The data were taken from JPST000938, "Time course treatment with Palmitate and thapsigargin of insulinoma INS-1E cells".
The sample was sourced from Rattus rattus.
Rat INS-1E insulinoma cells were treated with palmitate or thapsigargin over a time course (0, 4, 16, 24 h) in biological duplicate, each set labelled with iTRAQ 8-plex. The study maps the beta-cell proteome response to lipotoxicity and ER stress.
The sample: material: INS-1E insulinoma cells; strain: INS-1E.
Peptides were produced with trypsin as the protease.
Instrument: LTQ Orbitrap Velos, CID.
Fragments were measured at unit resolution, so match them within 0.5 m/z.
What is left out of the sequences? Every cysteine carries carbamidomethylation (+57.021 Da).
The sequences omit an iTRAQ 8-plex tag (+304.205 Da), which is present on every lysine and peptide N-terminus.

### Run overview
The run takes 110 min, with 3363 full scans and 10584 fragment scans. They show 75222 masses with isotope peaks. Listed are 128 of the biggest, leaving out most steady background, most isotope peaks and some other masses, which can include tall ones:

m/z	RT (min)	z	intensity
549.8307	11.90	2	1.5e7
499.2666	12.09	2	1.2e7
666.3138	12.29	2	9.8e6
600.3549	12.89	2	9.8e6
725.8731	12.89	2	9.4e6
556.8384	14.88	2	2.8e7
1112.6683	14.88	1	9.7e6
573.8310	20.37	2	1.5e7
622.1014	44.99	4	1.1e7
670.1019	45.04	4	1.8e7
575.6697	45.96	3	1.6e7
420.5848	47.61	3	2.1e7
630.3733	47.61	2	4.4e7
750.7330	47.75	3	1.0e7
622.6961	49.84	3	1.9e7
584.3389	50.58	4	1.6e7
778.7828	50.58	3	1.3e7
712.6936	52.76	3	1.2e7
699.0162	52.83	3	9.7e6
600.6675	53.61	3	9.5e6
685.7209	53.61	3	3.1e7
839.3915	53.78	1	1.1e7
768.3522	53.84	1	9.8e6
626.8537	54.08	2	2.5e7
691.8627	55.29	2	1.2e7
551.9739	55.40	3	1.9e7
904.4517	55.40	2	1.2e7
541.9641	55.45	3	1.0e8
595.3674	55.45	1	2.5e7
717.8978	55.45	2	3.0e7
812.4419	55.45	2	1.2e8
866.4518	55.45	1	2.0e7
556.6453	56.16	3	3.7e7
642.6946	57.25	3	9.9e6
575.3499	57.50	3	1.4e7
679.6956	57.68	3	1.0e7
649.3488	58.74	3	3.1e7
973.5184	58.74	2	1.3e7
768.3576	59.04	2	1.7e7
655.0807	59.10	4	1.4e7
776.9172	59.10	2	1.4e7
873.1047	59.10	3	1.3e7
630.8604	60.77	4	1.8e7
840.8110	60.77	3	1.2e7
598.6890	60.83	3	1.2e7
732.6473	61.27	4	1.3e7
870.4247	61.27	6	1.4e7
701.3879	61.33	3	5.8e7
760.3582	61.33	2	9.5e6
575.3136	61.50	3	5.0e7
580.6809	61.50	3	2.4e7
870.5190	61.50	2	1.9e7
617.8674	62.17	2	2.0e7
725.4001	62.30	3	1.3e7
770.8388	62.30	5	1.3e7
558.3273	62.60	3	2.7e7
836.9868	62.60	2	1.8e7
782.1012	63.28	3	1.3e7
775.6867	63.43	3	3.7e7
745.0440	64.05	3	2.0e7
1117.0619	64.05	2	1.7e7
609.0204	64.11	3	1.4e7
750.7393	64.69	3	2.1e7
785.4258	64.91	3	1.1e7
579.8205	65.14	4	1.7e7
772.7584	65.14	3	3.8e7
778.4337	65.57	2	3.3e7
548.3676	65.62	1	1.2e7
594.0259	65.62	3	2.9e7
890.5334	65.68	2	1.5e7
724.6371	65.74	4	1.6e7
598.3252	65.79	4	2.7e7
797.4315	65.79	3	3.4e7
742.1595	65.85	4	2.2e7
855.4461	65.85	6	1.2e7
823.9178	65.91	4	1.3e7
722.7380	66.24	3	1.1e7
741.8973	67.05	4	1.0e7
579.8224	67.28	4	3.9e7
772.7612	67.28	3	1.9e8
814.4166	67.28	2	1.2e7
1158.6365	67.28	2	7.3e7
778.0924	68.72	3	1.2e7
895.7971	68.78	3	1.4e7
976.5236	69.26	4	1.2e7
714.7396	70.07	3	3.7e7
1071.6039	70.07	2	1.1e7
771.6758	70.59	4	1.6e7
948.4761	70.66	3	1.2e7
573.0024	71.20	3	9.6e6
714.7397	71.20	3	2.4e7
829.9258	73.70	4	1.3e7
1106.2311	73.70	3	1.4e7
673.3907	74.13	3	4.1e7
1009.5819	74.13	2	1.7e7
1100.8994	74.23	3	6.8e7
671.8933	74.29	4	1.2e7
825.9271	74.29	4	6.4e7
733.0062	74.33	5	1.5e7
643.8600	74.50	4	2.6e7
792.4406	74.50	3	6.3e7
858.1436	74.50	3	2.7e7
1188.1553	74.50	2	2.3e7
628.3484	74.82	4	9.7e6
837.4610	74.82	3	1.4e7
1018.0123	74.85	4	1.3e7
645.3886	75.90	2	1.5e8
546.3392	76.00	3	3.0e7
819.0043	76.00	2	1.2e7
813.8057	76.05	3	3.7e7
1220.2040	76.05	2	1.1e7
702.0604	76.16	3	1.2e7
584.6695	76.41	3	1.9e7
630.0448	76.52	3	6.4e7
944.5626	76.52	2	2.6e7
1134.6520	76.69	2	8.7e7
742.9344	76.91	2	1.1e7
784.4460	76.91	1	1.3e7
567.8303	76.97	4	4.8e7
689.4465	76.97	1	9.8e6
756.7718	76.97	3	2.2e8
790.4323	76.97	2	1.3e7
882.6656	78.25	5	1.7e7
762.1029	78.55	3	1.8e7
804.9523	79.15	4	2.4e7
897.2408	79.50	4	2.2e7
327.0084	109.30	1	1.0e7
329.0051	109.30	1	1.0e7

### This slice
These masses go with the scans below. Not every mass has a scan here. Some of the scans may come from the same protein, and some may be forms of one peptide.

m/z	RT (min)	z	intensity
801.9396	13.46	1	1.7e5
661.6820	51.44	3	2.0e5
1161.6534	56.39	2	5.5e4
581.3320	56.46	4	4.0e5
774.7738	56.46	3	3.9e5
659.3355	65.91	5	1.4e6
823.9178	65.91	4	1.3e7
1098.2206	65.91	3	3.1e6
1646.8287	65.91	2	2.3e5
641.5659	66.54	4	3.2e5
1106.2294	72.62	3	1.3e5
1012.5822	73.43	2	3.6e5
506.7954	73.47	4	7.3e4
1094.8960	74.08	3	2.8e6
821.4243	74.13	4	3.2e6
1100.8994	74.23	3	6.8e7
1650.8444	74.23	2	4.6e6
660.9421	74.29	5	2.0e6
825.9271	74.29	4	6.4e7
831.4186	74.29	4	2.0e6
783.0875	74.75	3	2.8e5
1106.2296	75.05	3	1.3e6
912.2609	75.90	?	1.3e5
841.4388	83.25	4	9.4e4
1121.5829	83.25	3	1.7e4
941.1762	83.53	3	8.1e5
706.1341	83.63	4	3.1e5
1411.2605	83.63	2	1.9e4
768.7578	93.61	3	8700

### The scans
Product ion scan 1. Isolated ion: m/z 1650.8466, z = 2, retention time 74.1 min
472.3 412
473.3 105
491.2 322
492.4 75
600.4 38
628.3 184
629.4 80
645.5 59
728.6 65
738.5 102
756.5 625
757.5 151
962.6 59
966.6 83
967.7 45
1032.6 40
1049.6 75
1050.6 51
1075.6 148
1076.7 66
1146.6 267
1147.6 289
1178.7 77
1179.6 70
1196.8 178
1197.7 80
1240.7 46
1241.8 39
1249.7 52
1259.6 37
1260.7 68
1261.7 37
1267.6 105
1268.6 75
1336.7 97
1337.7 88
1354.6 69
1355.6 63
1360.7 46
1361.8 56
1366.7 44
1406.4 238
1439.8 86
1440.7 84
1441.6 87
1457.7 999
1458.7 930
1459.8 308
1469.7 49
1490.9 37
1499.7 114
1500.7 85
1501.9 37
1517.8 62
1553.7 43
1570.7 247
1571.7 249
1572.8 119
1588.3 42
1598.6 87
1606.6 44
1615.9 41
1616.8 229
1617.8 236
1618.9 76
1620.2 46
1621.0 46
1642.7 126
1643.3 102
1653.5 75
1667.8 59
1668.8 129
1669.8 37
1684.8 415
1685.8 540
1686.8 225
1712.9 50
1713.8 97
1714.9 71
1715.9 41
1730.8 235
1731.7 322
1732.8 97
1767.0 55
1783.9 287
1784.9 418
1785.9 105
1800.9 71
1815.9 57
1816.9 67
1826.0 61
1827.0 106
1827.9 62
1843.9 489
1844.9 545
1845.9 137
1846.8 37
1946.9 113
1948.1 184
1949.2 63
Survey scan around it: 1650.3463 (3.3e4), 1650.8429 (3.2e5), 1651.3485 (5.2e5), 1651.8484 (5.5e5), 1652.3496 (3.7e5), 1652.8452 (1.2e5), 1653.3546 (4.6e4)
Rank 1: ADHQPLTEASYVNLPTIALCNTDSPLR (0.99)
Protein: Small ribosomal subunit protein uS2 (Rpsa, P38983, Rattus norvegicus)
What each peak is: 1457.7 y13; 1458.7 y13 M+1; 756.5 b4; 1844.9 b14 M+1; 1685.8 y15 M+1; 1843.9 b14; 1684.8 y15; 472.3 y4; 491.2 b2; 1783.9 y16; 1146.6 y10; 1571.7 y14 M+1; 1570.7 y14; 1617.8 b12 M+1; 1730.8 b13; 1616.8 b12; 628.3 b3; 1196.8 b8; 757.5 b4 M+1; 1075.6 y9; 1499.7 b11-H2O; 1946.9 y17; 1827.0 b14-NH3; 1267.6 b9; 473.3 y4 M+1; 1713.8 b13-NH3; 1336.7 b10-H2O; 1439.8 y13-H2O; 966.6 b6; 629.4 b3 M+1; 1197.7 b8 M+1; 1268.6 b9 M+1; 1049.6 b7-H2O; 492.4 b2 M+1; 1714.9 b13-NH3 M+1; 1354.6 b10; 1076.7 y9 M+1; 1355.6 b10 M+1; 1827.9 b14-NH3 M+1; 1517.8 b11; 1826.0 b14-H2O; 1667.8 y15-NH3; 1815.9 a14; 1249.7 b9-H2O; 1712.9 b13-H2O; 1360.7 y12; 967.7 b6 M+1; 1553.7 y14-NH3; 600.4 a3; 1259.6 y11

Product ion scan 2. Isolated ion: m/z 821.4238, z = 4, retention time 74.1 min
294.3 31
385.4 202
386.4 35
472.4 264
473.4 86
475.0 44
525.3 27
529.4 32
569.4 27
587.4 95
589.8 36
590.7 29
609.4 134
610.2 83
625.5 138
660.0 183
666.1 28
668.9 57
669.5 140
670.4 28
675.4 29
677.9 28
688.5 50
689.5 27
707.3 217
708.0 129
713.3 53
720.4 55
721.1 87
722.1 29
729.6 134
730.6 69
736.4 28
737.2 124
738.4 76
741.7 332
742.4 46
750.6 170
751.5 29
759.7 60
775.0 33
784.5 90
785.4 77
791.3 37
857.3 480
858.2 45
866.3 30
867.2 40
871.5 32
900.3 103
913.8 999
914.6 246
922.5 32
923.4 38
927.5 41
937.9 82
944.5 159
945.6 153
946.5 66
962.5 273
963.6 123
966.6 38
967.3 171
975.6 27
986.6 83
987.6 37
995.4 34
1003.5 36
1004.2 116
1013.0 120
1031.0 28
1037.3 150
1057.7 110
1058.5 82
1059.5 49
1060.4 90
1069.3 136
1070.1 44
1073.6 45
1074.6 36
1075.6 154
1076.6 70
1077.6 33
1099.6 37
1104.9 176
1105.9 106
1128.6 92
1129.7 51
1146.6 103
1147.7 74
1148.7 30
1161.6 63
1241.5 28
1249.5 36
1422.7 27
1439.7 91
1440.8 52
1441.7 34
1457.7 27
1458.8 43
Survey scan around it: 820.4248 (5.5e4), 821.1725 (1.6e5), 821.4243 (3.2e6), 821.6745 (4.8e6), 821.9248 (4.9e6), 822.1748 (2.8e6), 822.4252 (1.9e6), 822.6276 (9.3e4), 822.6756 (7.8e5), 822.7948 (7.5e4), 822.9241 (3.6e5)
Rank 1: unidentified

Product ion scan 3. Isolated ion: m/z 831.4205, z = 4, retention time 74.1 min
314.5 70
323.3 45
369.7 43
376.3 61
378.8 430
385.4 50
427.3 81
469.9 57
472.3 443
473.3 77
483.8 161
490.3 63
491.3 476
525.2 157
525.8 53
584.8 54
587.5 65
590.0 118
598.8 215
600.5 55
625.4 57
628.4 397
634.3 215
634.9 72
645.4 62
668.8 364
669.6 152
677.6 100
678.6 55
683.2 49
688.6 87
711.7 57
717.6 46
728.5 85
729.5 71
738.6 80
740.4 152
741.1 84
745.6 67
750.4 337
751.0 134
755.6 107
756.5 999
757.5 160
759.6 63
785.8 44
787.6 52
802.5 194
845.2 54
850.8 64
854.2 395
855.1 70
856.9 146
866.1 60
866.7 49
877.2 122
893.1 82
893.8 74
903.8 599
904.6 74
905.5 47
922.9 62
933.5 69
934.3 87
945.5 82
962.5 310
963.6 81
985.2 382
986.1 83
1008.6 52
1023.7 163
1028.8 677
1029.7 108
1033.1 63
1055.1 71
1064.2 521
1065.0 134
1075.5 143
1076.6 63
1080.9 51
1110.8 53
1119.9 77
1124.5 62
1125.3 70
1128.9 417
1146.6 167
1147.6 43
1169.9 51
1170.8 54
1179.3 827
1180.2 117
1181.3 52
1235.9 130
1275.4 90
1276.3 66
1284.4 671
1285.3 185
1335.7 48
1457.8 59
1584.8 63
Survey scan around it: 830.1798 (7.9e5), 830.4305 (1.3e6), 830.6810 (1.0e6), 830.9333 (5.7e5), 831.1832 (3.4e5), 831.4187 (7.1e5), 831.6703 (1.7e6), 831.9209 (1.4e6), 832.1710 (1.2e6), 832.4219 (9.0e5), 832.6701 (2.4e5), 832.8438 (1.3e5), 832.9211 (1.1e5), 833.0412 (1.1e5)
Rank 1: not identified

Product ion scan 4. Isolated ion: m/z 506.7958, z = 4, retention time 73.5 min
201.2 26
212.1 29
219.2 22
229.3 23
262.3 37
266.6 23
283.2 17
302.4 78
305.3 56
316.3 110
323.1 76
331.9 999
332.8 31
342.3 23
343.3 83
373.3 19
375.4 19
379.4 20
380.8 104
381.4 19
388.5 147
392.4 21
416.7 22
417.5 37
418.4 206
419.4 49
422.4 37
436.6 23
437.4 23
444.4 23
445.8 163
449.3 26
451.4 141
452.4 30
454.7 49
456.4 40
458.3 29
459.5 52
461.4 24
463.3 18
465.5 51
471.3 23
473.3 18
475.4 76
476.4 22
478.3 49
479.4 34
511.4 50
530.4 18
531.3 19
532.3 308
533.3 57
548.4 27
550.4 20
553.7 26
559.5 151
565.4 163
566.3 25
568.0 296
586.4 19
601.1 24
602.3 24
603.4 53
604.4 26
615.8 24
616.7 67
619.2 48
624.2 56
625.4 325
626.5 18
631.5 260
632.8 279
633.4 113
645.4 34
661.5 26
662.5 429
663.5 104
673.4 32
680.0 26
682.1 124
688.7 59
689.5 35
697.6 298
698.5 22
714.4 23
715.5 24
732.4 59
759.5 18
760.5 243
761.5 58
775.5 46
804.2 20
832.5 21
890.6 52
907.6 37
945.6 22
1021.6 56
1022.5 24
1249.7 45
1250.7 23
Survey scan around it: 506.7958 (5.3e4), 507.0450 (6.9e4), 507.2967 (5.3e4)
Rank 1: LGGVEFNIDLPNK (0.99)
Protein: Copper transport protein ATOX1 (Atox1, Q9WUC4, Rattus norvegicus)
What each peak is: 331.9 y3^2+; 662.5 y3; 625.4 b9^2+; 532.3 b3; 697.6 y9^2+; 568.0 b8^2+; 632.8 y8^2+; 631.5 b4; 760.5 b5; 418.4 b1; 565.4 y2; 559.5 y7^2+; 388.5 y4^2+; 451.4 y1; 682.1 b10^2+; 316.3 b4^2+; 380.8 b5^2+; 663.5 y3 M+1; 475.4 b2; 761.5 b5 M+1; 533.3 b3 M+1; 1021.6 b7; 890.6 y5; 419.4 b1 M+1; 1249.7 b9; 907.6 b6; 645.4 y3-NH3; 452.4 y1 M+1; 548.4 y2-NH3; 566.3 y2 M+1; 1022.5 b7 M+1; 1250.7 b9 M+1; 476.4 b2 M+1

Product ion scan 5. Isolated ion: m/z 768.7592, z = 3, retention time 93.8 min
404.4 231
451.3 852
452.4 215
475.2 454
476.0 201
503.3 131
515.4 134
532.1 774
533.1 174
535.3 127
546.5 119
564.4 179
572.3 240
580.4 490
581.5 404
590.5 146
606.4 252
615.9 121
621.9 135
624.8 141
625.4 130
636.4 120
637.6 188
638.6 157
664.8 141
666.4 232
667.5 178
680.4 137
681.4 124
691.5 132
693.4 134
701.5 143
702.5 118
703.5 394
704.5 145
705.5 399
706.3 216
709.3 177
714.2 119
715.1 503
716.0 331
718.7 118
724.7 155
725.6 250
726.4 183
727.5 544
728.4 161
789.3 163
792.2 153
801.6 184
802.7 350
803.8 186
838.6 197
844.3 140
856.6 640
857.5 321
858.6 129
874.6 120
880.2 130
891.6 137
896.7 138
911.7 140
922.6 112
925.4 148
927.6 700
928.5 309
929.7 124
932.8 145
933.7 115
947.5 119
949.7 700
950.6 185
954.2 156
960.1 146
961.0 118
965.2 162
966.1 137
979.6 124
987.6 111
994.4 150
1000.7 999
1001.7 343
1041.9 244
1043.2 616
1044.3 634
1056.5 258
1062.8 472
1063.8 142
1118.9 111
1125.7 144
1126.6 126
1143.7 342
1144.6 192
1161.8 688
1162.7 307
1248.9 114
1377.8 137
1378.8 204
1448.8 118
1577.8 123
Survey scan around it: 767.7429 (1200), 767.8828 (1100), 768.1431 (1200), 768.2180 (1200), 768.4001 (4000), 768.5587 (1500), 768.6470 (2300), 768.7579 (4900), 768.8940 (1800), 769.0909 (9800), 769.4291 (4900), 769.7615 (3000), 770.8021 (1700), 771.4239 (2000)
Rank 1: VSVIVM(ox)LVSEAEM(ox)EK (0.99)
Protein: Tyrosine-protein phosphatase non-receptor type 23 (Ptpn23, O88902, Rattus norvegicus)
What each peak is: 451.3 y1; 532.1 b7^2+; 927.6 y5 or b14^2+; 949.7 b6; 1161.8 b8; 856.6 y4; 727.5 y3; 580.4 y2; 1062.8 b7; 703.5 b4; 802.7 b5; 1143.7 y7; 857.5 y4 M+1; 1162.7 b8 M+1; 1056.5 y6; 404.4 b1; 452.4 y1 M+1; 1144.6 y7 M+1; 803.8 b5 M+1; 950.6 b6 M+1; 801.6 y11^2+; 728.4 y3 M+1; 590.5 b3; 704.5 b4 M+1; 1063.8 b7 M+1; 1377.8 b10; 621.9 y8^2+; 1448.8 b11; 1248.9 b9

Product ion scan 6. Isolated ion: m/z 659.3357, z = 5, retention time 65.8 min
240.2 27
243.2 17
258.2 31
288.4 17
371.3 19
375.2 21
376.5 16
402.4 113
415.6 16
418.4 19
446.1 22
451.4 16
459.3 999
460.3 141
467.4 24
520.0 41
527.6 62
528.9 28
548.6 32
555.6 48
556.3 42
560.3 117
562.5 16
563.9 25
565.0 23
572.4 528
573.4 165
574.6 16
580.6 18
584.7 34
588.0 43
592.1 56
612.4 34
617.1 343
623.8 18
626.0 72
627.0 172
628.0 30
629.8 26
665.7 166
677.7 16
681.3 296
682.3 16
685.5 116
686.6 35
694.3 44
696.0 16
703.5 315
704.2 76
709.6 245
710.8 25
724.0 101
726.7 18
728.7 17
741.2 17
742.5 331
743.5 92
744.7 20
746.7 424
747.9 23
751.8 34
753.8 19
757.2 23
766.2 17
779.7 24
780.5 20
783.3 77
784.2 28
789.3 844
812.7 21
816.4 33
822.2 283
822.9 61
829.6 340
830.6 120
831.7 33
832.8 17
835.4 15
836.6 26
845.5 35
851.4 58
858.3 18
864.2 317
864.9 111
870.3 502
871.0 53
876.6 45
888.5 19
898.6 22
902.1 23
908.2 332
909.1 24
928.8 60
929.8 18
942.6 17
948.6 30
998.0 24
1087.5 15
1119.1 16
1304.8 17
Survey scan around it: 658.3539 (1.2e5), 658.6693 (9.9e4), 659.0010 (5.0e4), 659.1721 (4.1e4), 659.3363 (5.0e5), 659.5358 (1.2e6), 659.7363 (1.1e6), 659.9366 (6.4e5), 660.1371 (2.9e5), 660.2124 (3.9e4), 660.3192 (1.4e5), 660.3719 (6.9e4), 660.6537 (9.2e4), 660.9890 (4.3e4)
Rank 1: RVTNDARENEM(ox)DENLEQVSGIIGNLR (0.99)
Protein: Synaptosomal-associated protein 25 (Snap25, P60881, Rattus norvegicus)
What each peak is: 459.3 y4; 789.3 b17^3+; 572.4 y5; 870.3 b20^3+; 746.7 b16^3+; 829.6 y8; 908.2 b21^3+; 742.5 y7; 703.5 b15^3+; 681.3 b9^2+; 822.2 b18^3+; 665.7 b14^3+; 573.4 y5 M+1; 460.3 y4 M+1; 830.6 y8 M+1; 685.5 y6; 402.4 y3; 743.5 y7 M+1; 928.8 y9; 876.6 b12^2+; 686.6 y6 M+1; 528.9 y10^2+; 998.0 b14^2+; 929.8 y9 M+1

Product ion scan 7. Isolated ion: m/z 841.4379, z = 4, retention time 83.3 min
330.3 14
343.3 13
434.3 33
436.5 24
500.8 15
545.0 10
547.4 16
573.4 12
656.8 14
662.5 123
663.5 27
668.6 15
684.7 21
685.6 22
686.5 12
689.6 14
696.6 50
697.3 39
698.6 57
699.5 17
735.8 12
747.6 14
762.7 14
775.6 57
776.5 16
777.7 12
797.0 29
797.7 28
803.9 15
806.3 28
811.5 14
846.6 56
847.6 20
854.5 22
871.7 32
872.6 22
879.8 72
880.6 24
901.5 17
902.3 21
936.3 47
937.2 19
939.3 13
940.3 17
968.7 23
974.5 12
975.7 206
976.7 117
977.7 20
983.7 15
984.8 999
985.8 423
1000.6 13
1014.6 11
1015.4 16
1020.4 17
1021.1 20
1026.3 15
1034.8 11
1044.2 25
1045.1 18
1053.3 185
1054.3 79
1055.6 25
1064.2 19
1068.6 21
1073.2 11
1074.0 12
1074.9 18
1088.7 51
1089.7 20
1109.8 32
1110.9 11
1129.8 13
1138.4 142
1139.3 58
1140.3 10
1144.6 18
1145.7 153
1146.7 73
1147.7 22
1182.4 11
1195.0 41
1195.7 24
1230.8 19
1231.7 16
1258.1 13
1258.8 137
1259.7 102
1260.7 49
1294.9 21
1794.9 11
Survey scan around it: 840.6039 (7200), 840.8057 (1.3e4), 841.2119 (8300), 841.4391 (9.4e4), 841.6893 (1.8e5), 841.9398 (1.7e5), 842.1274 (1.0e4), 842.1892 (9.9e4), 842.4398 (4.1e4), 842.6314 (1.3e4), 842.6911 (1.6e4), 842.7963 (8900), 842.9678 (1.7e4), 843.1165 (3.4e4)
Rank 1: ELDLAELGLHPLFSSCFEEGELQRLR (0.99)
Protein: ATP-dependent RNA helicase DDX54 (Ddx54, D3ZHY6, Rattus norvegicus)
What each peak is: 984.8 y16^2+; 975.7 b6 or y16-H2O^2+; 1053.3 y17^2+; 1145.7 b8; 1138.4 y19^2+; 1258.8 b9; 662.5 b3; 1146.7 b8 M+1; 879.8 y14^2+; 775.6 b4; 698.6 b10^2+; 846.6 b5; 1088.7 b7; 936.3 y15^2+; 1195.0 y20^2+; 434.3 b1; 1109.8 y18^2+; 871.7 y7; 663.5 b3 M+1; 436.5 y7^2+; 872.6 y7 M+1; 854.5 y7-NH3; 685.6 y5; 1294.9 y22^2+; 847.6 b5 M+1; 1089.7 b7 M+1; 776.5 b4 M+1; 686.5 y5 M+1

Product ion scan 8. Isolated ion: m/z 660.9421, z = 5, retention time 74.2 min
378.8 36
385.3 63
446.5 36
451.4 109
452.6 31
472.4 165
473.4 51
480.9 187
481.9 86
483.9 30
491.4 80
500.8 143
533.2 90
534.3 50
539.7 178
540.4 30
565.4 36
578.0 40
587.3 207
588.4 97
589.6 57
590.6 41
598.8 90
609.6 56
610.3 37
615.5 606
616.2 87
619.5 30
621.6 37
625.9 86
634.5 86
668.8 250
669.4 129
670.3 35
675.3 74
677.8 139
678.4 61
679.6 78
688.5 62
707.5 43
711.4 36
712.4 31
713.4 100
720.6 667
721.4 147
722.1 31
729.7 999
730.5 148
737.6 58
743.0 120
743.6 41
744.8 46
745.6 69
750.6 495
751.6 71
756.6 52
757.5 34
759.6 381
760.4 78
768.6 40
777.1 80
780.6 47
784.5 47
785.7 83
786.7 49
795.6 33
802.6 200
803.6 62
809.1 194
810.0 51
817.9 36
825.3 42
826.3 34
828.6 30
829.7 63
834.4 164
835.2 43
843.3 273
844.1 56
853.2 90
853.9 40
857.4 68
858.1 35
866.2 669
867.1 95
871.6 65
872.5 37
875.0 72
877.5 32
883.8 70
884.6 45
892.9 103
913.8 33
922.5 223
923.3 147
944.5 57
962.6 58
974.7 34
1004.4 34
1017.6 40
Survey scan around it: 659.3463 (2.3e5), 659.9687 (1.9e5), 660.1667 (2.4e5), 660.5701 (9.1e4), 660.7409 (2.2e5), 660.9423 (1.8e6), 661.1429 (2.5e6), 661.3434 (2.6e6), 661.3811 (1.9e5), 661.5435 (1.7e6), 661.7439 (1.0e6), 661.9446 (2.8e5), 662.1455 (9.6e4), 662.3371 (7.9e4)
Same neutral mass as scan 1, at another charge and at about the same time. Shared peaks include that scan's b2, b4 and y4.
Rank 1: ADHQPLTEASYVNLPTIALCNTDSPLR (0.99)
Protein: Small ribosomal subunit protein uS2 (Rpsa, P38983, Rattus norvegicus)
What each peak is: 729.7 y13^2+; 866.2 b13^2+; 720.6 y13-H2O^2+; 759.6 b11^2+; 843.3 y15^2+; 922.5 b14^2+; 587.3 y5; 802.6 y7; 809.1 b12^2+; 472.4 y4; 892.9 y16^2+; 588.4 y5 M+1; 598.8 b8^2+; 634.5 b9^2+; 491.4 b2; 385.3 y3; 688.5 y6; 803.6 y7 M+1; 756.6 b4

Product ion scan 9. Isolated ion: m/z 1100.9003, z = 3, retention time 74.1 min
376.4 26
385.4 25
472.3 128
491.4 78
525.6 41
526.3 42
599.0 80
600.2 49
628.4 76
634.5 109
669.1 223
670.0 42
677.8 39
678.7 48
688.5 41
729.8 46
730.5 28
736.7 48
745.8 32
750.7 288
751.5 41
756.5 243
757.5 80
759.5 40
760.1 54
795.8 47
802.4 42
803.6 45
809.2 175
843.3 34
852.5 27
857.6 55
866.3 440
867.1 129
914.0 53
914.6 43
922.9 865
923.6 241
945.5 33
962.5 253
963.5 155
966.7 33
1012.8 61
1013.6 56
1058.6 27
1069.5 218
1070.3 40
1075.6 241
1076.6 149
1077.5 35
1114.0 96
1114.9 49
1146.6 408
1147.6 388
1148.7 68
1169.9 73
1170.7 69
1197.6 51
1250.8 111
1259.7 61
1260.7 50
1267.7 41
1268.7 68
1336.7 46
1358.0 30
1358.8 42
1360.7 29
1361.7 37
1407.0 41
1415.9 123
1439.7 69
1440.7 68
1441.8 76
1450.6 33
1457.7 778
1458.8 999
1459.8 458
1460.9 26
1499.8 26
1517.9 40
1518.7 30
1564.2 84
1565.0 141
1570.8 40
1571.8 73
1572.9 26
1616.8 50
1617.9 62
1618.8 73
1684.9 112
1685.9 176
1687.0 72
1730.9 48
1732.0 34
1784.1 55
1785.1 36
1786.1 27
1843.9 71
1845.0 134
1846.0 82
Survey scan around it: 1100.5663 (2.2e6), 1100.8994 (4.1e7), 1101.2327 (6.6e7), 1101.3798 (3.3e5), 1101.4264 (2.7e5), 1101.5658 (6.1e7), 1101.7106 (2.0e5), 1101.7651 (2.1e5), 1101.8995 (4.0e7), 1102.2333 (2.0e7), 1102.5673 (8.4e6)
The same neutral mass as scan 1, at another charge and at about the same time. The peaks in common include that scan's y9, y10, y11, y12, y13, y14, y15 and y16.
Rank 1: ADHQPLTEASYVNLPTIALCNTDSPLR (0.99)
Protein: Small ribosomal subunit protein uS2 (Rpsa, P38983, Rattus norvegicus)
What each peak is: 1458.8 b24^2+; 922.9 b14^2+; 1457.7 y13; 866.3 b13^2+; 1146.6 y10; 962.5 y8; 756.5 b4; 1075.6 y9; 669.1 b10-H2O^2+; 1069.5 b17-H2O^2+ or b17-NH3^2+; 809.2 b12^2+; 963.5 y8 M+1; 1076.6 y9 M+1; 472.3 y4; 1684.9 y15; 634.5 b9^2+; 1114.0 b18^2+; 1564.2 b26^2+; 757.5 b4 M+1; 599.0 b8^2+; 491.4 b2; 628.4 b3; 1617.9 b12 M+1; 1259.7 y11; 1784.1 y16; 1260.7 y11 M+1; 1616.8 b12; 1730.9 b13; 1336.7 b10-H2O; 802.4 y7; 688.5 y6; 1267.7 b9; 1570.8 y14; 1517.9 b11; 759.5 b11^2+; 1785.1 y16 M+1; 1732.0 b13 M+1; 966.7 b6; 1358.0 b22^2+; 1518.7 b11 M+1; 1360.7 y12; 1058.6 y9-NH3; 376.4 b1; 1499.8 b11-H2O; 385.4 y3

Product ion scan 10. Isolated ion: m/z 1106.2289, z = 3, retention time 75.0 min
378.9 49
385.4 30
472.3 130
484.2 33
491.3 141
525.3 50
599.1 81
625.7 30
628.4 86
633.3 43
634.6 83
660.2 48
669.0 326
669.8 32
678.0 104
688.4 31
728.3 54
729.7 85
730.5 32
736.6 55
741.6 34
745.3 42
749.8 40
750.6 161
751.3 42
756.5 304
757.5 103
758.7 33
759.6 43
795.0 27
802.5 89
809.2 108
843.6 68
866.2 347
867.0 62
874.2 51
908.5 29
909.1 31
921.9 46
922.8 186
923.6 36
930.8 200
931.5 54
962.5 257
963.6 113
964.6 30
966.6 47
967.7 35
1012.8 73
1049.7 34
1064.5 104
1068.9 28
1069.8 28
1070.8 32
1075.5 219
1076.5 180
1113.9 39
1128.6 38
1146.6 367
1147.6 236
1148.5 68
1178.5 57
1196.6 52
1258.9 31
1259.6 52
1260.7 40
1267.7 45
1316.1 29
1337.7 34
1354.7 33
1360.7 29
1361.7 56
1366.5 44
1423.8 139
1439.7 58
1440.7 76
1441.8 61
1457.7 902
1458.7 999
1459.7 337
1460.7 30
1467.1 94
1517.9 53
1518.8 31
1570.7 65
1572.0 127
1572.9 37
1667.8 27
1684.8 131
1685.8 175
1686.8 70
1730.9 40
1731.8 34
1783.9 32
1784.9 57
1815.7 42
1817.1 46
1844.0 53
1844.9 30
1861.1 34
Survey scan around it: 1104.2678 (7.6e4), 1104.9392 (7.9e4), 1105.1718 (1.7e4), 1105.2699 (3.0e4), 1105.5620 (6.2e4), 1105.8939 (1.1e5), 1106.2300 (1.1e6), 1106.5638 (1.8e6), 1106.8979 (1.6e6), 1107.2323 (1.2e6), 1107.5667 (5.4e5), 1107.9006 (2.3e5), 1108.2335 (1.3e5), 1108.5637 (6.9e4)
Rank 1: unknown

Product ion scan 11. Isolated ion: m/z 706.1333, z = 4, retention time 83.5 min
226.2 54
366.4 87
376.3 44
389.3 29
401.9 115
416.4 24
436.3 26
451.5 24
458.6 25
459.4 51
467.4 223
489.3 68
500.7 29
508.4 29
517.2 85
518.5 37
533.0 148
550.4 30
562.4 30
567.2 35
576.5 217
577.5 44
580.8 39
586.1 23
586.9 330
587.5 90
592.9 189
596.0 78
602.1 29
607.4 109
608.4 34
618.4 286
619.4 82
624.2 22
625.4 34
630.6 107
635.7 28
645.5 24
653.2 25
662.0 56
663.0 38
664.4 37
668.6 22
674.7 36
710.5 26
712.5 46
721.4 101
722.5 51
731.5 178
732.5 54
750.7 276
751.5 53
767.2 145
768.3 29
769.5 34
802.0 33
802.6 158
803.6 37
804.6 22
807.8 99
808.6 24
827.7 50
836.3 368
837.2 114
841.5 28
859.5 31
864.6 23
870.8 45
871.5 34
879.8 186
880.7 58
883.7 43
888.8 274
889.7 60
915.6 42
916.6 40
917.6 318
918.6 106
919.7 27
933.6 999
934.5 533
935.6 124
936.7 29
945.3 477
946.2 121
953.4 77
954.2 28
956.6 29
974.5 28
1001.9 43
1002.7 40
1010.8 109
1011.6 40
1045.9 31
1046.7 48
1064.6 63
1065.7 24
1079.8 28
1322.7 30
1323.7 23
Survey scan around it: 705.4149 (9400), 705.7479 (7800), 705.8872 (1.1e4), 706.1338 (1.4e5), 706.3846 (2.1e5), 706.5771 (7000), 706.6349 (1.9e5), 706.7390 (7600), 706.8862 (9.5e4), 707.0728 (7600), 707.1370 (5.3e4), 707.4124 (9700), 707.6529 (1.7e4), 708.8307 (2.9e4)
Rank 1: ALEIADFSGNPLSRLPDGFTQLR (0.99)
Protein: Scribble planar cell polarity protein (Scrib, A0ABK0LKA1, Rattus norvegicus)
What each peak is: 933.6 y8; 934.5 y8 M+1; 945.3 b15^2+; 836.3 y15^2+; 586.9 y16^3+; 917.6 b6; 618.4 b3; 750.7 y13^2+; 888.8 b14^2+; 467.4 y8^2+; 576.5 b8^2+; 879.8 y16^2+ or b14-H2O^2+; 731.5 b4; 802.6 b5; 533.0 b7^2+ or y14-H2O^3+; 767.2 b12^2+; 401.9 b5^2+; 1010.8 y18^2+; 918.6 b6 M+1; 721.4 y6; 807.8 y14^2+; 366.4 b4^2+; 517.2 y4; 619.4 b3 M+1; 489.3 b2; 1064.6 b7; 732.5 b4 M+1; 722.5 y6 M+1; 376.3 b1; 915.6 y8-H2O; 803.6 b5 M+1; 664.4 y5; 1322.7 b10; 1065.7 b7 M+1; 416.4 y3; 645.5 y11^2+; 1323.7 b10 M+1

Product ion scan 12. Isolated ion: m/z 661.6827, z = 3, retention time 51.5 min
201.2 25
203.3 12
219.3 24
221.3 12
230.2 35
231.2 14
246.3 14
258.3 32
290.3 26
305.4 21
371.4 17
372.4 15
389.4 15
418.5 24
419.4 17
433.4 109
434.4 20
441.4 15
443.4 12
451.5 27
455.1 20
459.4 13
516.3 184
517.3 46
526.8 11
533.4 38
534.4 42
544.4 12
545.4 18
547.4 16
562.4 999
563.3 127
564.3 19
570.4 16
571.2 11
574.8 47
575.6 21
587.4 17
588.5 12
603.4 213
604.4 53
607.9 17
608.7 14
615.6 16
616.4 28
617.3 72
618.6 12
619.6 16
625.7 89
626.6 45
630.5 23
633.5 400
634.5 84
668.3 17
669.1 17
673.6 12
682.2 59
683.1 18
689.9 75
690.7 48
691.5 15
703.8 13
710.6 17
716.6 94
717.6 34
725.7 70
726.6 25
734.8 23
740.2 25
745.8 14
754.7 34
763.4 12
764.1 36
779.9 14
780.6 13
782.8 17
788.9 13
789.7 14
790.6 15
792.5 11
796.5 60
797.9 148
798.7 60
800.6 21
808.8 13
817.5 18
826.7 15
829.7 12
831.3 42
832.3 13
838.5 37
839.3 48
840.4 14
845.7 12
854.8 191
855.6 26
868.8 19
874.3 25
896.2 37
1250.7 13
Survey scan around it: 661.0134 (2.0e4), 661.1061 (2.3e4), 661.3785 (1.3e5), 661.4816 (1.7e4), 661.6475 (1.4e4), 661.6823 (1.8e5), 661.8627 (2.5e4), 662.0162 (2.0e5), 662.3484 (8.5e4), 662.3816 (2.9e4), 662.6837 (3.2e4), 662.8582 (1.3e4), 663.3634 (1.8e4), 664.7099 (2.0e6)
Rank 1: unassigned

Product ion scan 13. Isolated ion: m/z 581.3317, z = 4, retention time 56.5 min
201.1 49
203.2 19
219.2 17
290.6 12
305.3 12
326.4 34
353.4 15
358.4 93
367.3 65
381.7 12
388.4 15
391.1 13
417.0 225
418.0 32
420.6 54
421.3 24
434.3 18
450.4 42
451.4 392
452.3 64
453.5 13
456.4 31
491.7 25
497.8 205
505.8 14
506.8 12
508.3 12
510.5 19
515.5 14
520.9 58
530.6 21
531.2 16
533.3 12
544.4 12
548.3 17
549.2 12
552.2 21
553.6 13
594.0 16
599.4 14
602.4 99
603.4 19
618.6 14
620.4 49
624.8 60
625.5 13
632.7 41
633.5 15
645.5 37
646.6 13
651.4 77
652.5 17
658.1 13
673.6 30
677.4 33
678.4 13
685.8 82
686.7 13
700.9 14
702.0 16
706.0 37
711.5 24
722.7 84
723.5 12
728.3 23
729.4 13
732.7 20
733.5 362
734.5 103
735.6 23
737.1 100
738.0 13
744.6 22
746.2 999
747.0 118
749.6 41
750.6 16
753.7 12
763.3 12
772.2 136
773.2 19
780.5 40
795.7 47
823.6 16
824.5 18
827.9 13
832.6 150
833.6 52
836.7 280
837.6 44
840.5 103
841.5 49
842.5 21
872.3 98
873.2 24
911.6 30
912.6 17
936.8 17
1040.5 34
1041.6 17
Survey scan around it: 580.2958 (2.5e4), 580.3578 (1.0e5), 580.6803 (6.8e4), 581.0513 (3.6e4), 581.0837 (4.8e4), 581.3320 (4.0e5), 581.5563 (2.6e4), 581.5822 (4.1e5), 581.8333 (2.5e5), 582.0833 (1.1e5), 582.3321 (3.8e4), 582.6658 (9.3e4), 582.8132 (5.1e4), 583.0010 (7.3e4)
Rank 1: DISLVPTRQEVEAEK (0.99)
Protein: Pleckstrin homology domain containing A6 (Plekha6, A0A8I6AI30, Rattus norvegicus)
What each peak is: 746.2 y10^2+; 451.4 y1; 733.5 b4; 836.7 b12^2+; 417.0 b5^2+; 497.8 y10^3+; 832.6 b5; 772.2 b11^2+; 734.5 b4 M+1; 737.1 y10-H2O^2+; 602.4 b3-H2O; 872.3 b13^2+; 722.7 b10^2+; 651.4 y3; 452.3 y1 M+1; 833.6 b5 M+1; 620.4 b3; 795.7 y11^2+; 780.5 y4; 326.4 y3^2+; 911.6 b6-H2O; 603.4 b3-H2O M+1; 912.6 b6-H2O M+1; 652.5 y3 M+1

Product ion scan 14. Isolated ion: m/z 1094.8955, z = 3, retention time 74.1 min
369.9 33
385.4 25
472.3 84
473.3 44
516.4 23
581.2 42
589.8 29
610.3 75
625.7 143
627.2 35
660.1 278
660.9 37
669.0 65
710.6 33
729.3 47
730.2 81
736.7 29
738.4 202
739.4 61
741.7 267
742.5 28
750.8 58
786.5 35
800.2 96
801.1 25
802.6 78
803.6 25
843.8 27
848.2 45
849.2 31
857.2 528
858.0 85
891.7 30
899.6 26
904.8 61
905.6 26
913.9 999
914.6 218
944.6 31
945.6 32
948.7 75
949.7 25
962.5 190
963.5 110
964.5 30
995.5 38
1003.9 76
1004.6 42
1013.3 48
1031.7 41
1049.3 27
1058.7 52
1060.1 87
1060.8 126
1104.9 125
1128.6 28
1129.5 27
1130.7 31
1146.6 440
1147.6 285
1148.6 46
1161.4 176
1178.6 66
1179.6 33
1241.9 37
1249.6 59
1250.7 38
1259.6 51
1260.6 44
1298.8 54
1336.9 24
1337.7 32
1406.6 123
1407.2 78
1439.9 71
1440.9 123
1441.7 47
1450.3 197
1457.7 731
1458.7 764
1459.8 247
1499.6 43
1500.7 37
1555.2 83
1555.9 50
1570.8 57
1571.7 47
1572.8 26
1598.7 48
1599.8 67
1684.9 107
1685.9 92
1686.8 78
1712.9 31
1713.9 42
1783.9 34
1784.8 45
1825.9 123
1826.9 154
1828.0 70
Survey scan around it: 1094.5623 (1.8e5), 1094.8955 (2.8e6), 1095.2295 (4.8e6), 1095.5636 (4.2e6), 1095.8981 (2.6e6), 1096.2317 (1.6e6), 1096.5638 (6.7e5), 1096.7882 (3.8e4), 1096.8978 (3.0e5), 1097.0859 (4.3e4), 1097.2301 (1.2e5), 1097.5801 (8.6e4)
Compared with scan 8, the neutral mass is about 18.01 Da lighter. Shared peaks include scan 8's y3, y4 and y13^2+. Shifted by that mass, divided by the ion's charge: that scan's b4 to 738.4, b8^2+ to 589.8, b9^2+ to 625.7, b12^2+ to 800.2, b13^2+ to 857.2.
Rank 1: AD(-h2o)HQPLTEASYVNLPTIALCNTDSPLR (0.85)
Protein: Small ribosomal subunit protein uS2 (Rpsa, P38983, Rattus norvegicus)
What each peak is: 913.9 b14^2+; 1458.7 y13 M+1; 1457.7 y13; 857.2 b13^2+; 1146.6 y10; 1147.6 y10 M+1; 738.4 b4; 962.5 y8; 1161.4 b19^2+; 1826.9 b14 M+1; 625.7 b9^2+; 1104.9 b18^2+; 1440.9 b24-H2O^2+; 1406.6 b23^2+; 1825.9 b14; 963.5 y8 M+1; 1684.9 y15; 800.2 b12^2+; 1685.9 y15 M+1; 1060.1 b17-H2O^2+; 472.3 y4; 1555.2 b26^2+; 610.3 b3; 1178.6 b8; 739.4 b4 M+1; 1249.6 b9; 1570.8 y14; 1259.6 y11; 729.3 y13^2+; 1571.7 y14 M+1; 1784.8 y16 M+1; 1260.6 y11 M+1; 1250.7 b9 M+1; 1783.9 y16; 1179.6 b8 M+1; 1712.9 b13; 589.8 b8^2+; 1128.6 y10-H2O; 385.4 y3

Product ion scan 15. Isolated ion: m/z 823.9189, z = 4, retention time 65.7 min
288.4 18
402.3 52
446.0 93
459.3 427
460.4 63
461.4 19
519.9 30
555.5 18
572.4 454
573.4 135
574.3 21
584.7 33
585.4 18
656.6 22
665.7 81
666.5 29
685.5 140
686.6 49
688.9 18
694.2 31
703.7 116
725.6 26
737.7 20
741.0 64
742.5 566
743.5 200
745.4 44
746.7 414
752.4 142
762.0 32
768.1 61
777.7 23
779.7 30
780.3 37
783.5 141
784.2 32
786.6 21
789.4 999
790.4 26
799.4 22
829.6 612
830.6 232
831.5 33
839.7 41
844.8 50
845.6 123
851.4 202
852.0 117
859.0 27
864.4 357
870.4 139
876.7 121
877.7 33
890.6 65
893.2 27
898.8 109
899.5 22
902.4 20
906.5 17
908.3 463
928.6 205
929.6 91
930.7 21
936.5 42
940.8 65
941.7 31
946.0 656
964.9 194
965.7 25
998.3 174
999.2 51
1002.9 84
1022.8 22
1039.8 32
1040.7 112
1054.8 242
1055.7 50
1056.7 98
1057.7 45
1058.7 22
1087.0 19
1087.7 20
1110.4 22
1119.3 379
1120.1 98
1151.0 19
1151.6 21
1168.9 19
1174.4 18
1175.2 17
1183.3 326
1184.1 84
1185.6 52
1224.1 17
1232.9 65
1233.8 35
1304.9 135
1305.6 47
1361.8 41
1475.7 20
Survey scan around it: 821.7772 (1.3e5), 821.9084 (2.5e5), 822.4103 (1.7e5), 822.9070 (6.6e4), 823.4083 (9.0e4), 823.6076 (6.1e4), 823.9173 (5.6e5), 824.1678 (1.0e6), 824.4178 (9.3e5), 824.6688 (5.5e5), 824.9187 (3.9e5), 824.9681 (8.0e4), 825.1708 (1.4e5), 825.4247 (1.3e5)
The same neutral mass as scan 6, in a different charge state and at about the same time. The peaks in common include that scan's b20^3+, y3, y4, y5, y6, y7, y8 and y9.
Rank 1: RVTNDARENEM(ox)DENLEQVSGIIGNLR (0.99)
Protein: Synaptosomal-associated protein 25 (Snap25, P60881, Rattus norvegicus)
What each peak is: 789.4 b17^3+; 946.0 b22^3+; 829.6 y8; 742.5 y7; 572.4 y5; 459.3 y4; 746.7 b16^3+; 1119.3 b16^2+; 1183.3 b17^2+; 1054.8 b15^2+; 830.6 y8 M+1; 928.6 y9; 851.4 b19^3+; 743.5 y7 M+1; 964.9 b23^3+; 998.3 b14^2+; 685.5 y6; 870.4 b20^3+; 573.4 y5 M+1; 1304.9 b20^2+; 876.7 b12^2+; 703.7 b15^3+; 1056.7 y10; 446.0 b5^2+; 929.6 y9 M+1; 1002.9 b24^3+; 665.7 b14^3+; 890.6 b5; 460.4 y4 M+1; 402.3 y3; 686.6 y6 M+1; 1057.7 y10 M+1; 745.4 b10^2+; 725.6 y7-NH3

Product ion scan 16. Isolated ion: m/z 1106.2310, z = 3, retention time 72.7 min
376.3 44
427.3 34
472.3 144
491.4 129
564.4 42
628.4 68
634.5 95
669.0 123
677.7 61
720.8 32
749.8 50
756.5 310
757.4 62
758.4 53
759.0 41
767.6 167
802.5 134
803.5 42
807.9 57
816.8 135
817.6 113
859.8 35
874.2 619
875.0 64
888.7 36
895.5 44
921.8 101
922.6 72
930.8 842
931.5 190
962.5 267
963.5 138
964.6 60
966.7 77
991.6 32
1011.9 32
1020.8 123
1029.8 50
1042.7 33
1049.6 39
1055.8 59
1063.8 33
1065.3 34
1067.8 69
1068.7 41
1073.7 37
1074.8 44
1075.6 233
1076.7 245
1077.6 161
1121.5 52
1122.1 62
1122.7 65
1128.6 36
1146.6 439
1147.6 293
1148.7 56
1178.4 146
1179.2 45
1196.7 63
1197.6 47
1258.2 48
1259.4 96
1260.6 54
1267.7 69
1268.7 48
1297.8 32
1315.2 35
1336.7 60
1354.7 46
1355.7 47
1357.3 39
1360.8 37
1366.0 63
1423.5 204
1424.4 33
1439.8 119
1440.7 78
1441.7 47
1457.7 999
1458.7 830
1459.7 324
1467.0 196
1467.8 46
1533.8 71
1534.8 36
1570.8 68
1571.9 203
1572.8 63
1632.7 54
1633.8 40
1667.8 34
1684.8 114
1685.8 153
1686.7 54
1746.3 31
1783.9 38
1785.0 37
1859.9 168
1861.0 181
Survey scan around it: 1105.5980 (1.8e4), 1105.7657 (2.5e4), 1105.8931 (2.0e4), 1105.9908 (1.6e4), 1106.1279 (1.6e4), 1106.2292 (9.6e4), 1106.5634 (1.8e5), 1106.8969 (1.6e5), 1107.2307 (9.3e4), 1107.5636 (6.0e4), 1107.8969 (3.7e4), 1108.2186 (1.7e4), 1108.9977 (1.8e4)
Rank 1: no reliable match

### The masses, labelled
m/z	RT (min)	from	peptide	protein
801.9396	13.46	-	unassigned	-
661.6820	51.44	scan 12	unassigned	-
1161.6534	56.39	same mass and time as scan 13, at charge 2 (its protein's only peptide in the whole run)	DISLVPTRQEVEAEK	Plekha6 (rests on one peptide)
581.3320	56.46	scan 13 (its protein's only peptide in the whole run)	DISLVPTRQEVEAEK	Plekha6 (rests on one peptide)
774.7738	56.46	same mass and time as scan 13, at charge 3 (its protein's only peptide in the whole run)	DISLVPTRQEVEAEK	Plekha6 (rests on one peptide)
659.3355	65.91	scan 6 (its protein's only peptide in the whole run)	RVTNDARENEM(ox)DENLEQVSGIIGNLR	Snap25 (rests on one peptide)
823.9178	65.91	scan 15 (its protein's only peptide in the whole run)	RVTNDARENEM(ox)DENLEQVSGIIGNLR	Snap25 (rests on one peptide)
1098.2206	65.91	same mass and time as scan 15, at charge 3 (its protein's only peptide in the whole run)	RVTNDARENEM(ox)DENLEQVSGIIGNLR	Snap25 (rests on one peptide)
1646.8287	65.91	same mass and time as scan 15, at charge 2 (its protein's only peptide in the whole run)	RVTNDARENEM(ox)DENLEQVSGIIGNLR	Snap25 (rests on one peptide)
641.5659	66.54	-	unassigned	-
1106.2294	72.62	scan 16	unassigned	-
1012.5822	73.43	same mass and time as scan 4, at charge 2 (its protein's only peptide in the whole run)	LGGVEFNIDLPNK	Atox1 (rests on one peptide)
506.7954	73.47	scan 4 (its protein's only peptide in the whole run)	LGGVEFNIDLPNK	Atox1 (rests on one peptide)
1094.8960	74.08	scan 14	AD(-h2o)HQPLTEASYVNLPTIALCNTDSPLR	Rpsa
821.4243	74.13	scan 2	unassigned	-
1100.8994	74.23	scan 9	ADHQPLTEASYVNLPTIALCNTDSPLR	Rpsa
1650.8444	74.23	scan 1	ADHQPLTEASYVNLPTIALCNTDSPLR	Rpsa
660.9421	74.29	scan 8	ADHQPLTEASYVNLPTIALCNTDSPLR	Rpsa
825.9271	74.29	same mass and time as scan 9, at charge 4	ADHQPLTEASYVNLPTIALCNTDSPLR	Rpsa
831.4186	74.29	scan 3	unassigned	-
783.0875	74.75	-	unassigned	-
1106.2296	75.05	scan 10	unassigned	-
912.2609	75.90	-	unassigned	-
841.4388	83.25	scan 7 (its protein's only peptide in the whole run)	ELDLAELGLHPLFSSCFEEGELQRLR	Ddx54 (rests on one peptide)
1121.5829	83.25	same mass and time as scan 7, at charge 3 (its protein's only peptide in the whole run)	ELDLAELGLHPLFSSCFEEGELQRLR	Ddx54 (rests on one peptide)
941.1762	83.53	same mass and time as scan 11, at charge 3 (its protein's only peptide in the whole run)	ALEIADFSGNPLSRLPDGFTQLR	Scrib (rests on one peptide)
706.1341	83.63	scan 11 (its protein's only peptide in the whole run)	ALEIADFSGNPLSRLPDGFTQLR	Scrib (rests on one peptide)
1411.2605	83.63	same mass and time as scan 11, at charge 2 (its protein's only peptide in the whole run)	ALEIADFSGNPLSRLPDGFTQLR	Scrib (rests on one peptide)
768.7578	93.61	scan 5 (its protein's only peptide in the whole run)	VSVIVM(ox)LVSEAEM(ox)EK	Ptpn23 (rests on one peptide)